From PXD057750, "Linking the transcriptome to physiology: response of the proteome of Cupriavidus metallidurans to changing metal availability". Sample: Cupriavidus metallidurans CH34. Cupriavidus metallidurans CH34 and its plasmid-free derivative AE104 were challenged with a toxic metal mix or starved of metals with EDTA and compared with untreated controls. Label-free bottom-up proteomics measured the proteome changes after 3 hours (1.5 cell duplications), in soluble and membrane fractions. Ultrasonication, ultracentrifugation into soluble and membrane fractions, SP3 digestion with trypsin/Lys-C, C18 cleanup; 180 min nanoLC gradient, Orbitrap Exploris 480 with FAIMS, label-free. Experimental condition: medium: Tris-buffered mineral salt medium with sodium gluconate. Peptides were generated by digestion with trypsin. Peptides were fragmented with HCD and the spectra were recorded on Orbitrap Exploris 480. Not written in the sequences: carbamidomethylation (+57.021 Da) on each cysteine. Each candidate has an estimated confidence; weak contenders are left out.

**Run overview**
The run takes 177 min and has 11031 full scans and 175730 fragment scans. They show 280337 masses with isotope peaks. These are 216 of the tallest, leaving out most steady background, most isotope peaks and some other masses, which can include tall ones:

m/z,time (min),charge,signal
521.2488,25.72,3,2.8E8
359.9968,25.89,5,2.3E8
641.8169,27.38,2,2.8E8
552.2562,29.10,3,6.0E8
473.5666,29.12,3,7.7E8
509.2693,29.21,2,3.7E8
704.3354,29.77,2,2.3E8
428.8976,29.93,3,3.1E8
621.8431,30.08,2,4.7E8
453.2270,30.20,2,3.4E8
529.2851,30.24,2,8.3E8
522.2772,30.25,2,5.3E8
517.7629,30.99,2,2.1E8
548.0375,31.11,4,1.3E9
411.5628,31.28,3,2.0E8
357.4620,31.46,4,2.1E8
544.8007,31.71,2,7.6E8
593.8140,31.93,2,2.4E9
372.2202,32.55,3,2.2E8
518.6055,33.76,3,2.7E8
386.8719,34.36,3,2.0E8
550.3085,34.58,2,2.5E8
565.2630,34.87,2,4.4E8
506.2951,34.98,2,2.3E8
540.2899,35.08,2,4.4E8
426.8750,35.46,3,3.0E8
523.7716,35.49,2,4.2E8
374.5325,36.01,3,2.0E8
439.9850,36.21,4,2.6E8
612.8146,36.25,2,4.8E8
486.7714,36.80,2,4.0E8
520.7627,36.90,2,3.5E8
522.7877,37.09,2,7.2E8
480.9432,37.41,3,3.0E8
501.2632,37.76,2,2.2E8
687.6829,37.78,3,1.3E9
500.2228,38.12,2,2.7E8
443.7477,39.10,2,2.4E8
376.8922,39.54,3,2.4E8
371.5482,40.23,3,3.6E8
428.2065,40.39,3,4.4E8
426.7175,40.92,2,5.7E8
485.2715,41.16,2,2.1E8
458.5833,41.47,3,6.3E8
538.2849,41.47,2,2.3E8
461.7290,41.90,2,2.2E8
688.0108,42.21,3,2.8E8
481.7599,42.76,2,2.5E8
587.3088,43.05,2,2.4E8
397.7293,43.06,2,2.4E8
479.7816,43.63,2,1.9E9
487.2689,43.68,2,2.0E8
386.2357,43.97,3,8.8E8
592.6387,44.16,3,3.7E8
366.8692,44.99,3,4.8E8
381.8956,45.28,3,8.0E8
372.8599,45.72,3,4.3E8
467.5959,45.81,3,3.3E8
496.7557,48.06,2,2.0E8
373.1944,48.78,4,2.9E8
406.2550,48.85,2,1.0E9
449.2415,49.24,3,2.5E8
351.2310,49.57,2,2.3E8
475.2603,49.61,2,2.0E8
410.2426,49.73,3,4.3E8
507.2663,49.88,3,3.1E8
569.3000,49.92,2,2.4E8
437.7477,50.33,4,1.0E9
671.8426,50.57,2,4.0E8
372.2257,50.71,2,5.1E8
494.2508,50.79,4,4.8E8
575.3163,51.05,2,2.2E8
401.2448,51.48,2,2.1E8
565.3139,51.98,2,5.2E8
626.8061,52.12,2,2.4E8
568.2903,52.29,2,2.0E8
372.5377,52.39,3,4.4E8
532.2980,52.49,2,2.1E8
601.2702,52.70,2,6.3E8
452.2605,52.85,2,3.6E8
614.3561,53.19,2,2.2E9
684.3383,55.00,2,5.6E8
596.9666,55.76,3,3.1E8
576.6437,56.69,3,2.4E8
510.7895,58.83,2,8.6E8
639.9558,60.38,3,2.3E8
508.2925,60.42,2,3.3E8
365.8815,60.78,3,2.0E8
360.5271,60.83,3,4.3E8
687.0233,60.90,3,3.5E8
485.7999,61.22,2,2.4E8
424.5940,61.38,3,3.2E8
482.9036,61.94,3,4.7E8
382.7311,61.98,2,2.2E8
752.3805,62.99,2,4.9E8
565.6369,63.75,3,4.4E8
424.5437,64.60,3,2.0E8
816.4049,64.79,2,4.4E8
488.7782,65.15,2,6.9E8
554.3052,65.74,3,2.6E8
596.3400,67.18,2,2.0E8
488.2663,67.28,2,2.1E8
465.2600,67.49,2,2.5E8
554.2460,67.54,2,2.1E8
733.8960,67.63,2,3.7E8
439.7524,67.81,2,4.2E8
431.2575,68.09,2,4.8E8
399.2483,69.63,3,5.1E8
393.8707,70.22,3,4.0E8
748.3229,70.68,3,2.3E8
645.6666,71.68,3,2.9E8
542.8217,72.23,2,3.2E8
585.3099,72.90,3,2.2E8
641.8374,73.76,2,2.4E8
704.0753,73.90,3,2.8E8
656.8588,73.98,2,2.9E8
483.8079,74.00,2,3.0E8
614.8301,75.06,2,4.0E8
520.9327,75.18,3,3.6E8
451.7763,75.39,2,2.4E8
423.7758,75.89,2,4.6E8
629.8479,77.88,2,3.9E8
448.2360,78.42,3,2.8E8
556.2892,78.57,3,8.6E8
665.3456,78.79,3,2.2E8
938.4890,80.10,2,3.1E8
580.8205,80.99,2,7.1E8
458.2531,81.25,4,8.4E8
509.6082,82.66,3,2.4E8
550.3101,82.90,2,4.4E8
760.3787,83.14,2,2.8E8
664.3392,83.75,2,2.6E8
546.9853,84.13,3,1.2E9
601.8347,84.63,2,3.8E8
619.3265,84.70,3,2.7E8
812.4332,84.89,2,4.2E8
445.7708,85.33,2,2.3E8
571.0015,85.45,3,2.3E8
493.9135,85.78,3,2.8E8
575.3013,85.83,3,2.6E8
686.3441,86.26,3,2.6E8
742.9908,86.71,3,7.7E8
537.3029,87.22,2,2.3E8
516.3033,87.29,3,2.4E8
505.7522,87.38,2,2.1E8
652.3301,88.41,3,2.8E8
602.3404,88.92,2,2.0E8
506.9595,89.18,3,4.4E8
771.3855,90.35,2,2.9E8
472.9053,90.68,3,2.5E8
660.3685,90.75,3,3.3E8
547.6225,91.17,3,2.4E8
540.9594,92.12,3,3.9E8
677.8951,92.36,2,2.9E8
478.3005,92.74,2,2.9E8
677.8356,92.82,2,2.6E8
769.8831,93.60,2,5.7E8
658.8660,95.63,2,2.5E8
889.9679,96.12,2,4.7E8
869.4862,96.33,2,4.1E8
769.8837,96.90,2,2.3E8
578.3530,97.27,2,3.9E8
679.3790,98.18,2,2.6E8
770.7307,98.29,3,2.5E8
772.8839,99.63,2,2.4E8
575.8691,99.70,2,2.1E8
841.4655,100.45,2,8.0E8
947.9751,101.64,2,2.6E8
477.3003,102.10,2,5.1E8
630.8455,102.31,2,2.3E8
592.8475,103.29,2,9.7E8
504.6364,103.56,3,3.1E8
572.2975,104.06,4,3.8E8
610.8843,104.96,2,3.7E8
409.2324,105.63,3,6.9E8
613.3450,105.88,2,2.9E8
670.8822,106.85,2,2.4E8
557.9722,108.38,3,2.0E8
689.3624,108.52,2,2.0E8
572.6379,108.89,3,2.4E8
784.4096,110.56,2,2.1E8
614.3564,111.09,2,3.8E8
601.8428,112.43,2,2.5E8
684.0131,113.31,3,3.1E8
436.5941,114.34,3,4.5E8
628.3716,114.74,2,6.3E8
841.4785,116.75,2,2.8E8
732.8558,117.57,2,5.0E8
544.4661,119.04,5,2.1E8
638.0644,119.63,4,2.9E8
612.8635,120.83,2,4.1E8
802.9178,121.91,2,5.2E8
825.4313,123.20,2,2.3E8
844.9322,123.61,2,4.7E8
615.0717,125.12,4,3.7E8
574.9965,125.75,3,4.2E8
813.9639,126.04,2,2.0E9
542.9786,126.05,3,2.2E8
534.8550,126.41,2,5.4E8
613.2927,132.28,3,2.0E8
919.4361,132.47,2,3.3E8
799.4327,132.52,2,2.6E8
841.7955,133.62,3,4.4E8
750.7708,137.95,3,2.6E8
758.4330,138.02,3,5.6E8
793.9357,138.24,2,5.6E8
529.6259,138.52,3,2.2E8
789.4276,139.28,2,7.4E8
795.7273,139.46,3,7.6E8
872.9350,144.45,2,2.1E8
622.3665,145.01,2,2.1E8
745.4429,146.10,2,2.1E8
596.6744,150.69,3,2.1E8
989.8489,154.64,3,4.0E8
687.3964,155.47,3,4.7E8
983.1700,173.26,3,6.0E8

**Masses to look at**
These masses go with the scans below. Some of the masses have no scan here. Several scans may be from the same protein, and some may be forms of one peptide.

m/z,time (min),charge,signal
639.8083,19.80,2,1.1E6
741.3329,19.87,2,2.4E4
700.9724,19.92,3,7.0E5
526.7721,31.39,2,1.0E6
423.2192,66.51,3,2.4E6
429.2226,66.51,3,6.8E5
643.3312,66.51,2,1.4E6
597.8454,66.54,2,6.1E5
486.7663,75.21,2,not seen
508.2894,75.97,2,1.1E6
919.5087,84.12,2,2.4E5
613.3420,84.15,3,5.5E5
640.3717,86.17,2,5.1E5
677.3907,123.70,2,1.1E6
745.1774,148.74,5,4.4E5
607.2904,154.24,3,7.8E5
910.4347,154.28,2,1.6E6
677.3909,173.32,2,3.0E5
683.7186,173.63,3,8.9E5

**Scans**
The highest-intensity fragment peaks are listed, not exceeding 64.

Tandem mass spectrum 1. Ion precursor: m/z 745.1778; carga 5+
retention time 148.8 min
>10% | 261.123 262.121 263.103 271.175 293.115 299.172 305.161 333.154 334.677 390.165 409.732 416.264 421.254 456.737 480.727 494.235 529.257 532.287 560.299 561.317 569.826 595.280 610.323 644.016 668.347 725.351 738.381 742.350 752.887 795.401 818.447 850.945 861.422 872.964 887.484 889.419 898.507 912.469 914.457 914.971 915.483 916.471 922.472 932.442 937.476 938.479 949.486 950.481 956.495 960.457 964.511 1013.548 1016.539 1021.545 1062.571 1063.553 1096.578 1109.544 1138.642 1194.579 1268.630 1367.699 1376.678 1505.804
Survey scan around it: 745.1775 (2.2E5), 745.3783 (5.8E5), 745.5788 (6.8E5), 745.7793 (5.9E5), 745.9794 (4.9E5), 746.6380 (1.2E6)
Peak annotations: 416.264 = y4, 668.347 = y6, 334.677 = y6++, 912.469 = y8, 456.737 = y8++, 1096.578 = y10, 1268.630 = y12, 1367.699 = y13, 752.887 = y14++, 850.945 = y16++, 914.971 = y18++, 610.323 = y18+++, 964.511 = y19++, 494.235 = b5, 595.280 = b6, 742.350 = b7, 889.419 = b8, 960.457 = b9, 480.727 = b9++, 529.257 = b10++, 1109.544 = b22++, 937.476 = b28+++, 271.175 = y2-NH3, 1194.579 = y11-NH3, 861.422 = a8, 261.123 = int PY, 293.115 = int YE, 299.172 = int GGAI, 333.154 = int FGGA, 390.165 = int PYE
Peptide call: DGLHATFFAPYEFGGAIVGAPVHVGDALPFHDGALR
Match confidence: fairly high

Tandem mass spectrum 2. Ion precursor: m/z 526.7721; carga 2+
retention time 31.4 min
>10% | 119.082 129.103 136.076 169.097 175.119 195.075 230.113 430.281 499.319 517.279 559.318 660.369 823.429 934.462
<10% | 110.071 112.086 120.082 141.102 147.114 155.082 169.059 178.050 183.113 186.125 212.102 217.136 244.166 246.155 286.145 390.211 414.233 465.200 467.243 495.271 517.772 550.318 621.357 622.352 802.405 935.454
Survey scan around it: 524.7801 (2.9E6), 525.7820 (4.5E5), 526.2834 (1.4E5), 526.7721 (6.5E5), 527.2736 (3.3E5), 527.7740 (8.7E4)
Peak annotations: 175.119 = y1, 246.155 = y2, 430.281 = y4, 559.318 = y5, 660.369 = y6, 823.429 = y7, 230.113 = b2, 934.462 = y8-NH3, 467.243 = y8-H2O++, 212.102 = b2-H2O, 517.772 = parent-H2O++, 465.200 = int YTEA, 112.086 = immonium R-NH3, 136.076 = immonium Y
Peptide call: TQYTEAIAR
Match confidence: high

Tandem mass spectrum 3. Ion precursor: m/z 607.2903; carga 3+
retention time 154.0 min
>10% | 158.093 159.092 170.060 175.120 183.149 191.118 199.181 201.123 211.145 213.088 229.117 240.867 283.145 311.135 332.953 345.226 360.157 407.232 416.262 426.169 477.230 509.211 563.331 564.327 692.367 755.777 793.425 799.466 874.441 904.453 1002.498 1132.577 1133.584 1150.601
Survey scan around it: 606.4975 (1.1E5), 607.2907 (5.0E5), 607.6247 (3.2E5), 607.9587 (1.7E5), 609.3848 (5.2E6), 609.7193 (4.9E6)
Peak annotations: 175.120 = y1, 345.226 = y3, 416.262 = y4, 563.331 = y5, 692.367 = y6, 793.425 = y7, 311.135 = b2, 426.169 = b3, 158.093 = y1-NH3, 904.453 = y8-H2O, 1132.577 = y10-H2O, 283.145 = a2, 201.123 = int DL-CO, 229.117 = int DL, 360.157 = int DLM, 1133.584 = y10-H2O isotope
Peptide call: FYDLMDLETEFAGLR
Match confidence: high

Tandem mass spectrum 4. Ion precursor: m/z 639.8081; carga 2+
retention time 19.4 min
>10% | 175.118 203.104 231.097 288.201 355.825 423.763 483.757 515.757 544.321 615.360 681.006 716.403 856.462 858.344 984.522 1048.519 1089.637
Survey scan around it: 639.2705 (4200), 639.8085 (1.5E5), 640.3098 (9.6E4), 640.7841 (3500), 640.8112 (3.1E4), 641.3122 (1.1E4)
Peak annotations: 175.118 = y1, 288.201 = y2, 544.321 = y4, 615.360 = y5, 716.403 = y6, 1048.519 = y9, 231.097 = b2, 856.462 = y8-CH4SO, 984.522 = y9-CH4SO, 515.757 = y9-H2O++, 203.104 = a2
Peptide call: TEQGM[Oxidation]TAQQLR
Match confidence: high

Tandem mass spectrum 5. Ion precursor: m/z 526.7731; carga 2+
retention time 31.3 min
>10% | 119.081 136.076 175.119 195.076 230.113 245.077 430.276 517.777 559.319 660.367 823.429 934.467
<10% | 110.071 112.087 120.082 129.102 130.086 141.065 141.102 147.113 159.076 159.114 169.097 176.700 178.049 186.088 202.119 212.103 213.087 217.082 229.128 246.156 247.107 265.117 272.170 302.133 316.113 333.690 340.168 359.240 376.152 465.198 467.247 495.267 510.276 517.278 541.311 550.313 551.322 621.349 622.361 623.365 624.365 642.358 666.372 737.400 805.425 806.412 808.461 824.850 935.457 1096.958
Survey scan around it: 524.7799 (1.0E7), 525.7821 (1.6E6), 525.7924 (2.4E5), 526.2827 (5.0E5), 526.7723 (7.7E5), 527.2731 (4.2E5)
Same precursor as scan 2 and at about the same time. Shared peaks include that scan's b2, y1, y2, y4, y5, y6 and y7.
Peak annotations: 175.119 = y1, 246.156 = y2, 359.240 = y3, 430.276 = y4, 559.319 = y5, 660.367 = y6, 823.429 = y7, 230.113 = b2, 229.128 = y2-NH3, 541.311 = y5-H2O, 642.358 = y6-H2O, 805.425 = y7-H2O, 934.467 = y8-NH3, 467.247 = y8-H2O++, 212.103 = b2-H2O, 213.087 = b2-NH3, 376.152 = b3-NH3, 202.119 = a2, 247.107 = int YT-H2O, 265.117 = int YT, 302.133 = int TEA, 465.198 = int YTEA, 112.087 = immonium R-NH3, 136.076 = immonium Y
Peptide call: TQYTEAIAR
Match confidence: high

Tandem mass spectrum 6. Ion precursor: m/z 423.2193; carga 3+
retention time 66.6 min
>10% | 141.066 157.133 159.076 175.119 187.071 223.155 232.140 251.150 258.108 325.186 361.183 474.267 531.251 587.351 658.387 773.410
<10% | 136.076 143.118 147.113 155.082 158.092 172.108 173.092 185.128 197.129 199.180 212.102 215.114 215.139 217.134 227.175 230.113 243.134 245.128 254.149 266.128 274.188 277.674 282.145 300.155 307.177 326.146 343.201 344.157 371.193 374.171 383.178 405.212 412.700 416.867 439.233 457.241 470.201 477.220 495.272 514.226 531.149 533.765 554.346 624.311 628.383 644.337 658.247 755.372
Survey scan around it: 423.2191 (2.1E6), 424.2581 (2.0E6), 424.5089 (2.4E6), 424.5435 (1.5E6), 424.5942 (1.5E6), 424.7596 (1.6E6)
Peak annotations: 175.119 = y1, 531.251 = y5, 266.128 = y5++, 644.337 = y6, 251.150 = b2, 495.272 = b4, 624.311 = b5, 439.233 = b8++, 158.092 = y1-NH3, 374.171 = y3-NH3, 514.226 = y5-NH3, 755.372 = y7-H2O, 223.155 = a2
Peptide call: HLPFEIGT[Dehydrated]SER
Match confidence: medium
Alternatives: HLPFEIGTS[Dehydrated]ER [very low]
The peaks do not settle the modification site.

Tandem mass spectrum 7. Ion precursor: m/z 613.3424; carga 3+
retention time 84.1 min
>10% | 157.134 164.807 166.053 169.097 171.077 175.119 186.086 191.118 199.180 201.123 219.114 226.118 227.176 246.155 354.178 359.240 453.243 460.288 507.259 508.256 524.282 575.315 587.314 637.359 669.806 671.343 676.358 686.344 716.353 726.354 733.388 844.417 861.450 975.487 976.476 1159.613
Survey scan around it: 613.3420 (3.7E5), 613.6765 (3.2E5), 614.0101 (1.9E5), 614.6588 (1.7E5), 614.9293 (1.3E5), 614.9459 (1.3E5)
Peak annotations: 175.119 = y1, 246.155 = y2, 359.240 = y3, 460.288 = y4, 575.315 = y5, 676.358 = y6, 733.388 = y7, 861.450 = y8, 975.487 = y9, 1159.613 = y11, 227.176 = b2, 716.353 = y7-NH3, 844.417 = y8-NH3, 199.180 = a2, 169.097 = int PA, 186.086 = int GQ, 226.118 = int PAG, 354.178 = int PAGQ, 453.243 = int PAGQV, 524.282 = int PAGQVA
Peptide call: LLPAGQVALNQGTDTLAR
Match confidence: high

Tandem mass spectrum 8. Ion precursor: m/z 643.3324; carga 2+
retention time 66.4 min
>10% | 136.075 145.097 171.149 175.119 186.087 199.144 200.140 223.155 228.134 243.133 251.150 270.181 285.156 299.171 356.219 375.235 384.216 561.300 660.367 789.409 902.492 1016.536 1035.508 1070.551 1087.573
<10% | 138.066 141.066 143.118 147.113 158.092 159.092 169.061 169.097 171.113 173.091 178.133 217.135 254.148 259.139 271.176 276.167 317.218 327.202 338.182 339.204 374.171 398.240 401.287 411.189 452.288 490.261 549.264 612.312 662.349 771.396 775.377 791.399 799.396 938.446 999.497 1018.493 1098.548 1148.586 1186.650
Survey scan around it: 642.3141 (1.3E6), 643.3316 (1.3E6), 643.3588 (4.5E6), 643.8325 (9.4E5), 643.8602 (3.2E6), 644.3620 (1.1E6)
Peak annotations: 175.119 = y1, 549.264 = y5, 662.349 = y6, 791.399 = y7, 938.446 = y8, 1035.508 = y9, 1148.586 = y10, 251.150 = b2, 158.092 = y1-NH3, 374.171 = y3-NH3, 1018.493 = y9-NH3, 223.155 = a2
Peptide call: HLPFEIGTSER
Match confidence: fairly high
Probably co-isolated: VVANIEVADVTR (2+, m/z 643.36): 199.144 = b2, 270.181 = b3, 276.167 = y2, 375.235 = y3, 490.261 = y4, 561.300 = y5, 660.367 = y6, 789.409 = y7, 902.492 = y8, 1016.536 = y9, 1087.573 = y10

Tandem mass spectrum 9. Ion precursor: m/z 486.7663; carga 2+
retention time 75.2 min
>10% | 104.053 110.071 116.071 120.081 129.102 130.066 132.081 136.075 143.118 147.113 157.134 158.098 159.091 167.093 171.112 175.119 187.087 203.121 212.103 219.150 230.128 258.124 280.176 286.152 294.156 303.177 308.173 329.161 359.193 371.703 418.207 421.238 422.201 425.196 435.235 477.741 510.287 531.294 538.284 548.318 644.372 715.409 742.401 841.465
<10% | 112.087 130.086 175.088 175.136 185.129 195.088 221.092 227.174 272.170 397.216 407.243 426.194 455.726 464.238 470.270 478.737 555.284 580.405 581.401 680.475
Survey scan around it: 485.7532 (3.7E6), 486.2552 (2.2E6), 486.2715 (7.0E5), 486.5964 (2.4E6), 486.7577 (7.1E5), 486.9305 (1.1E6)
Peak annotations: 175.119 = y1, 303.177 = y2, 418.207 = y3, 644.372 = y5, 715.409 = y6, 258.124 = b2, 329.161 = b3, 286.152 = y2-NH3, 230.128 = a2, 112.087 = immonium R-NH3, 159.091 = immonium W
Peptide call: AWALLDQR
Match confidence: high

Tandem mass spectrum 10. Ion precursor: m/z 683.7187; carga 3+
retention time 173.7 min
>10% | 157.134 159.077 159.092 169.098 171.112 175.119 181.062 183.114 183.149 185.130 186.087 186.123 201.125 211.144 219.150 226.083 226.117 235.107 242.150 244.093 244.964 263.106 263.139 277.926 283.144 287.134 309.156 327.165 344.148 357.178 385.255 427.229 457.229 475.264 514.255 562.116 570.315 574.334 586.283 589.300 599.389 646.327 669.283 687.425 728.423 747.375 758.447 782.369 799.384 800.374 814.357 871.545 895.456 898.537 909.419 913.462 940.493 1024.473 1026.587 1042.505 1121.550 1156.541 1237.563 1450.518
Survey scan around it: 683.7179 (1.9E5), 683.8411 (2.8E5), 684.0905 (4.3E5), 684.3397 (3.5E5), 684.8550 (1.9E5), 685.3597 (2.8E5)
Peak annotations: 175.119 = y1, 475.264 = y4, 574.334 = y5, 687.425 = y6, 758.447 = y7, 871.545 = y8, 263.139 = b2, 589.300 = b6
Peptide call: VYASPALVDYVLALVQATR
Match confidence: fairly high

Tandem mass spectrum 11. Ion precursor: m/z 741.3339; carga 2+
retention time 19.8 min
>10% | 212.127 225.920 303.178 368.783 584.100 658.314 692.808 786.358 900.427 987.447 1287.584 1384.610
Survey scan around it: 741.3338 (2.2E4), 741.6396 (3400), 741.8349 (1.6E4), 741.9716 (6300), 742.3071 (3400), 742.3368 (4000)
Peak annotations: 303.178 = y2, 658.314 = y5, 987.447 = y8, 1384.610 = y12, 692.808 = y12++
Peptide call: PPDGQSNQPEEQR
Match confidence: fairly high

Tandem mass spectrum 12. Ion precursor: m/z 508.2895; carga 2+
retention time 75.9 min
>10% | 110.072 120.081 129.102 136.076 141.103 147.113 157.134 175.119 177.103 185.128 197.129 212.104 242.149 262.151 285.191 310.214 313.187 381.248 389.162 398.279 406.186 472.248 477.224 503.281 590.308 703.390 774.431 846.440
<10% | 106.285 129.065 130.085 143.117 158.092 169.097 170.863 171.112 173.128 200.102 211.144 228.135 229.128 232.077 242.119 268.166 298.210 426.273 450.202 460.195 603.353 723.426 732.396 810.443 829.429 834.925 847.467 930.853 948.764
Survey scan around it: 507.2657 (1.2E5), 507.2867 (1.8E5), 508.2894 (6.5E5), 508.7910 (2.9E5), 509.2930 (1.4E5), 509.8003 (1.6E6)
Peak annotations: 175.119 = y1, 406.186 = y3, 477.224 = y4, 590.308 = y5, 703.390 = y6, 774.431 = y7, 129.065 = b2, 242.149 = b3, 313.187 = b4, 426.273 = b5, 158.092 = y1-NH3, 229.128 = y2-NH3, 389.162 = y3-NH3, 460.195 = y4-NH3, 285.191 = a4, 398.279 = a5, 143.117 = int GL-CO, 157.134 = int LA-CO, 171.112 = int GL, 185.128 = int LA, 232.077 = int AC, 298.210 = int LAL
Peptide call: AGLALLACAR
Match confidence: high

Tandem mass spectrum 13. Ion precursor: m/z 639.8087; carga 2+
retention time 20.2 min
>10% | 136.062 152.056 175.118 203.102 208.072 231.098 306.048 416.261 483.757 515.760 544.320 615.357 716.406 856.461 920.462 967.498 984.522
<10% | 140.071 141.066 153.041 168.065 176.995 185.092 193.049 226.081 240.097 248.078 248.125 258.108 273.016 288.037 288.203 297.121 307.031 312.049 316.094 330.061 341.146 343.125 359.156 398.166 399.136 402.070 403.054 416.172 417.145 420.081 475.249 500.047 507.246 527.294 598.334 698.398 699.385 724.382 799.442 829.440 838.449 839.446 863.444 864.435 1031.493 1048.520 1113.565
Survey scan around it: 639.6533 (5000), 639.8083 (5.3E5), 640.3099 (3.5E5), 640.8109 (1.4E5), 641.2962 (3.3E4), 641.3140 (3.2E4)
The same precursor as scan 4. The peaks in common include that scan's b2, y1, y2, y4, y5, y6 and y9.
Peak annotations: 175.118 = y1, 288.203 = y2, 416.261 = y3, 544.320 = y4, 615.357 = y5, 716.406 = y6, 863.444 = y7, 920.462 = y8, 1048.520 = y9, 231.098 = b2, 359.156 = b3, 527.294 = y4-NH3, 598.334 = y5-NH3, 698.398 = y6-H2O, 699.385 = y6-NH3, 799.442 = y7-CH4SO, 856.461 = y8-CH4SO, 984.522 = y9-CH4SO, 1031.493 = y9-NH3, 515.760 = y9-H2O++, 1113.565 = y10-CH4SO, 341.146 = b3-H2O, 398.166 = b4-H2O, 203.102 = a2, 240.097 = int EQ-H2O, 258.108 = int EQ
Peptide call: TEQGM[Oxidation]TAQQLR
Match confidence: high

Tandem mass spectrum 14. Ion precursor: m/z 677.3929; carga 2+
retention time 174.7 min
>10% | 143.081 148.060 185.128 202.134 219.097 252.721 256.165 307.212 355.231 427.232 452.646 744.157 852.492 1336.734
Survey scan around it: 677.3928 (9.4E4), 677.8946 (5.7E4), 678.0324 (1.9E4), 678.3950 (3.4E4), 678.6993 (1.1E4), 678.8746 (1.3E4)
Peak annotations: 148.060 = y1, 219.097 = y2, 185.128 = b2, 256.165 = b3, 355.231 = b4, 852.492 = b10, 143.081 = int AA
Peptide call: IAAVIGAAANVIAAE
Match confidence: fairly high

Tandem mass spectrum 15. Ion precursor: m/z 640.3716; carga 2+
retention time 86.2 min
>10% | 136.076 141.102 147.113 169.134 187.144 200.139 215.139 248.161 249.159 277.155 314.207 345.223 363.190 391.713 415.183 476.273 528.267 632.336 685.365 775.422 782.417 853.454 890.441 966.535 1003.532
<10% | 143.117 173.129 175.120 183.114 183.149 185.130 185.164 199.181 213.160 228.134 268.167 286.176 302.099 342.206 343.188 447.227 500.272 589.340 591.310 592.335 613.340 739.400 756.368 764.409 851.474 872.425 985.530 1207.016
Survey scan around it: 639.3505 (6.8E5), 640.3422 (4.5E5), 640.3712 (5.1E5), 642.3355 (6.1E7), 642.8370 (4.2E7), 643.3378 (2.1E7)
Peak annotations: 175.120 = y1, 345.223 = y3, 685.365 = y7, 343.188 = y7++, 782.417 = y8, 391.713 = y8++, 853.454 = y9, 966.535 = y10, 215.139 = b2, 314.207 = b3, 764.409 = y8-H2O, 187.144 = a2
Peptide call: TLVLAPPGADGLR
Match confidence: high

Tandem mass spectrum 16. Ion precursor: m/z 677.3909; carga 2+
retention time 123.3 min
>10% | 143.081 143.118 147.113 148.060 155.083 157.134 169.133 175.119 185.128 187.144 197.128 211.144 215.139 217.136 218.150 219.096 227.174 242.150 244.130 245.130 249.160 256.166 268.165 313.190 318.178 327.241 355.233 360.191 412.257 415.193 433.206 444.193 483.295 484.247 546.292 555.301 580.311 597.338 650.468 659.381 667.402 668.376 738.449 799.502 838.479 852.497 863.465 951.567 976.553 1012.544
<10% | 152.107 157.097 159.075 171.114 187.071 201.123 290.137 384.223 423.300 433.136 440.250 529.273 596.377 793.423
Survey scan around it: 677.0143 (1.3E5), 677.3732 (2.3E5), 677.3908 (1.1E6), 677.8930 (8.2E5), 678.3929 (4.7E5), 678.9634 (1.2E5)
Same precursor as scan 14, but 51 min earlier. Shared peaks include scan 14's b2, b3, b4, b10, y1 and y2.
Peak annotations: 148.060 = y1, 219.096 = y2, 290.137 = y3, 185.128 = b2, 256.166 = b3, 355.233 = b4, 596.377 = b7, 667.402 = b8, 738.449 = b9, 852.497 = b10, 951.567 = b11, 157.134 = a2, 327.241 = a4, 668.376 = parent-H2O++, 242.150 = int AAV
Peptide call: IAAVIGAAANVIAAE
Match confidence: high

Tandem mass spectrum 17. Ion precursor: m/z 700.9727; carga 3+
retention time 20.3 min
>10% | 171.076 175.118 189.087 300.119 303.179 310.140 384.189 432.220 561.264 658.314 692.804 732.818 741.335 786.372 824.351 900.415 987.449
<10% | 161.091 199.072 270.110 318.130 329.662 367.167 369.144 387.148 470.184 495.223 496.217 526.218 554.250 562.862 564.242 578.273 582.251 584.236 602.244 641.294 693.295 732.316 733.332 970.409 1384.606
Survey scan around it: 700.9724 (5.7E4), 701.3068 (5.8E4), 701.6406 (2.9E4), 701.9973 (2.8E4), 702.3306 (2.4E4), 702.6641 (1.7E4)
Against scan 11, the neutral mass is about 619.24 Da heavier. The peaks in common include that scan's y2, y5, y8, y12 and y12++.
Peak annotations: 175.118 = y1, 303.179 = y2, 432.220 = y3, 561.264 = y4, 658.314 = y5, 329.662 = y5++, 786.372 = y6, 900.415 = y7, 987.449 = y8, 1384.606 = y12, 692.804 = y12++, 741.335 = y13++, 189.087 = b2, 318.130 = b3, 641.294 = y5-NH3, 732.818 = y13-NH3++, 171.076 = b2-H2O, 300.119 = b3-H2O, 387.148 = b4-H2O, 602.244 = b6-H2O, 161.091 = a2, 270.110 = int PDG, 310.140 = int PPD, 495.223 = int PPDGQ, 582.251 = int PPDGQS
Peptide call: STESTNPPDGQSNQPEEQR
Match confidence: high

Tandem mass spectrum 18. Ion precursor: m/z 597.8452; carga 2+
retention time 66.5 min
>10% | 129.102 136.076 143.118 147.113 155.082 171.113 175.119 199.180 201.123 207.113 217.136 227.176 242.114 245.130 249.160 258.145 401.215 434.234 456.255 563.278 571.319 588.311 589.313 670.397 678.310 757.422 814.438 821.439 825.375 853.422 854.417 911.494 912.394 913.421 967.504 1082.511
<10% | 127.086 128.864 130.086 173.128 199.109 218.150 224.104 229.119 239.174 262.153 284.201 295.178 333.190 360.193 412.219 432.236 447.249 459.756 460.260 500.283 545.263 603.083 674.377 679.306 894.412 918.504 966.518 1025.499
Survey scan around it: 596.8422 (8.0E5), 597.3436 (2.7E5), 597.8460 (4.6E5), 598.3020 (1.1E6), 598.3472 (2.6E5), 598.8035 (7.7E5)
Peak annotations: 175.119 = y1, 401.215 = y3, 500.283 = y4, 571.319 = y5, 757.422 = y7, 814.438 = y8, 911.494 = y9, 456.255 = y9++, 171.113 = b2, 284.201 = b3, 447.249 = y9-H2O++, 143.118 = a2, 224.104 = int PGS-H2O, 242.114 = int PGS, 258.145 = int SVA, 412.219 = int PGSVA
Peptide call: VAIPGSVAVPER
Match confidence: high
Probably co-isolated: IGISFDETASR (2+, m/z 598.30): 262.153 = y2, 333.190 = y3, 434.234 = y4, 563.278 = y5, 678.310 = y6, 825.375 = y7, 1082.511 = y10

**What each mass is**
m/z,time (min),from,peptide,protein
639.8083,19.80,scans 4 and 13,TEQGM[Oxidation]TAQQLR,ahpD
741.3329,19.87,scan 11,PPDGQSNQPEEQR,Protozoan/cyanobacterial globin family protein (Q1LPZ1)
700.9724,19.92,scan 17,STESTNPPDGQSNQPEEQR,Protozoan/cyanobacterial globin family protein (Q1LPZ1)
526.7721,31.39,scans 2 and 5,TQYTEAIAR,pabB
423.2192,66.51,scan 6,HLPFEIGT[Dehydrated]SER (site uncertain),Protozoan/cyanobacterial globin family protein (Q1LPZ1)
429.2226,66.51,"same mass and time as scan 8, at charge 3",HLPFEIGTSER,Protozoan/cyanobacterial globin family protein (Q1LPZ1)
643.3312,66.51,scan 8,HLPFEIGTSER,Protozoan/cyanobacterial globin family protein (Q1LPZ1)
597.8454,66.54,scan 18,VAIPGSVAVPER,pabB
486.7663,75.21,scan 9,AWALLDQR,moxR
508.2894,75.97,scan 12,AGLALLACAR,moxR
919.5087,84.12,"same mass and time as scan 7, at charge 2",LLPAGQVALNQGTDTLAR,moxR
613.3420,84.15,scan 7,LLPAGQVALNQGTDTLAR,moxR
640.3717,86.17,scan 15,TLVLAPPGADGLR,pabB
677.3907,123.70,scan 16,IAAVIGAAANVIAAE,ahpD
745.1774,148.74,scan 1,DGLHATFFAPYEFGGAIVGAPVHVGDALPFHDGALR,pabB
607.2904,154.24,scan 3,FYDLMDLETEFAGLR,Protozoan/cyanobacterial globin family protein (Q1LPZ1)
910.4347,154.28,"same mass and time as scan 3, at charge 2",FYDLMDLETEFAGLR,Protozoan/cyanobacterial globin family protein (Q1LPZ1)
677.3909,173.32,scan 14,IAAVIGAAANVIAAE,ahpD
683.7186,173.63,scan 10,VYASPALVDYVLALVQATR,moxR

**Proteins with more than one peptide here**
- Scans 1, 2, 5, 15 and 18: 4 peptides of Anthranilate/para-aminobenzoate synthase component I (pabB, Q1LJ83). These scans cover residues 72-107, 147-155, 275-286 and 379-391 of its 637 residues.
- Scans 3, 6, 8, 11 and 17: 4 peptides of Protozoan/cyanobacterial globin family protein (Rmet_0899, Q1LPZ1). These scans cover residues 2-20, 42-56 and 97-107 of its 147 residues.
- Scans 4, 13, 14 and 16: 2 peptides of Alkyl hydroperoxide reductase AhpD (ahpD, Q1LLZ6). These scans cover residues 144-154 and 159-173 of its 173 residues.
- Scans 7, 9, 10 and 12: 4 peptides of ATPase with possible chaperone-like activity (MoxR-like) (moxR, Q1LH78). These scans cover residues 215-233, 246-263 and 283-300 of its 308 residues.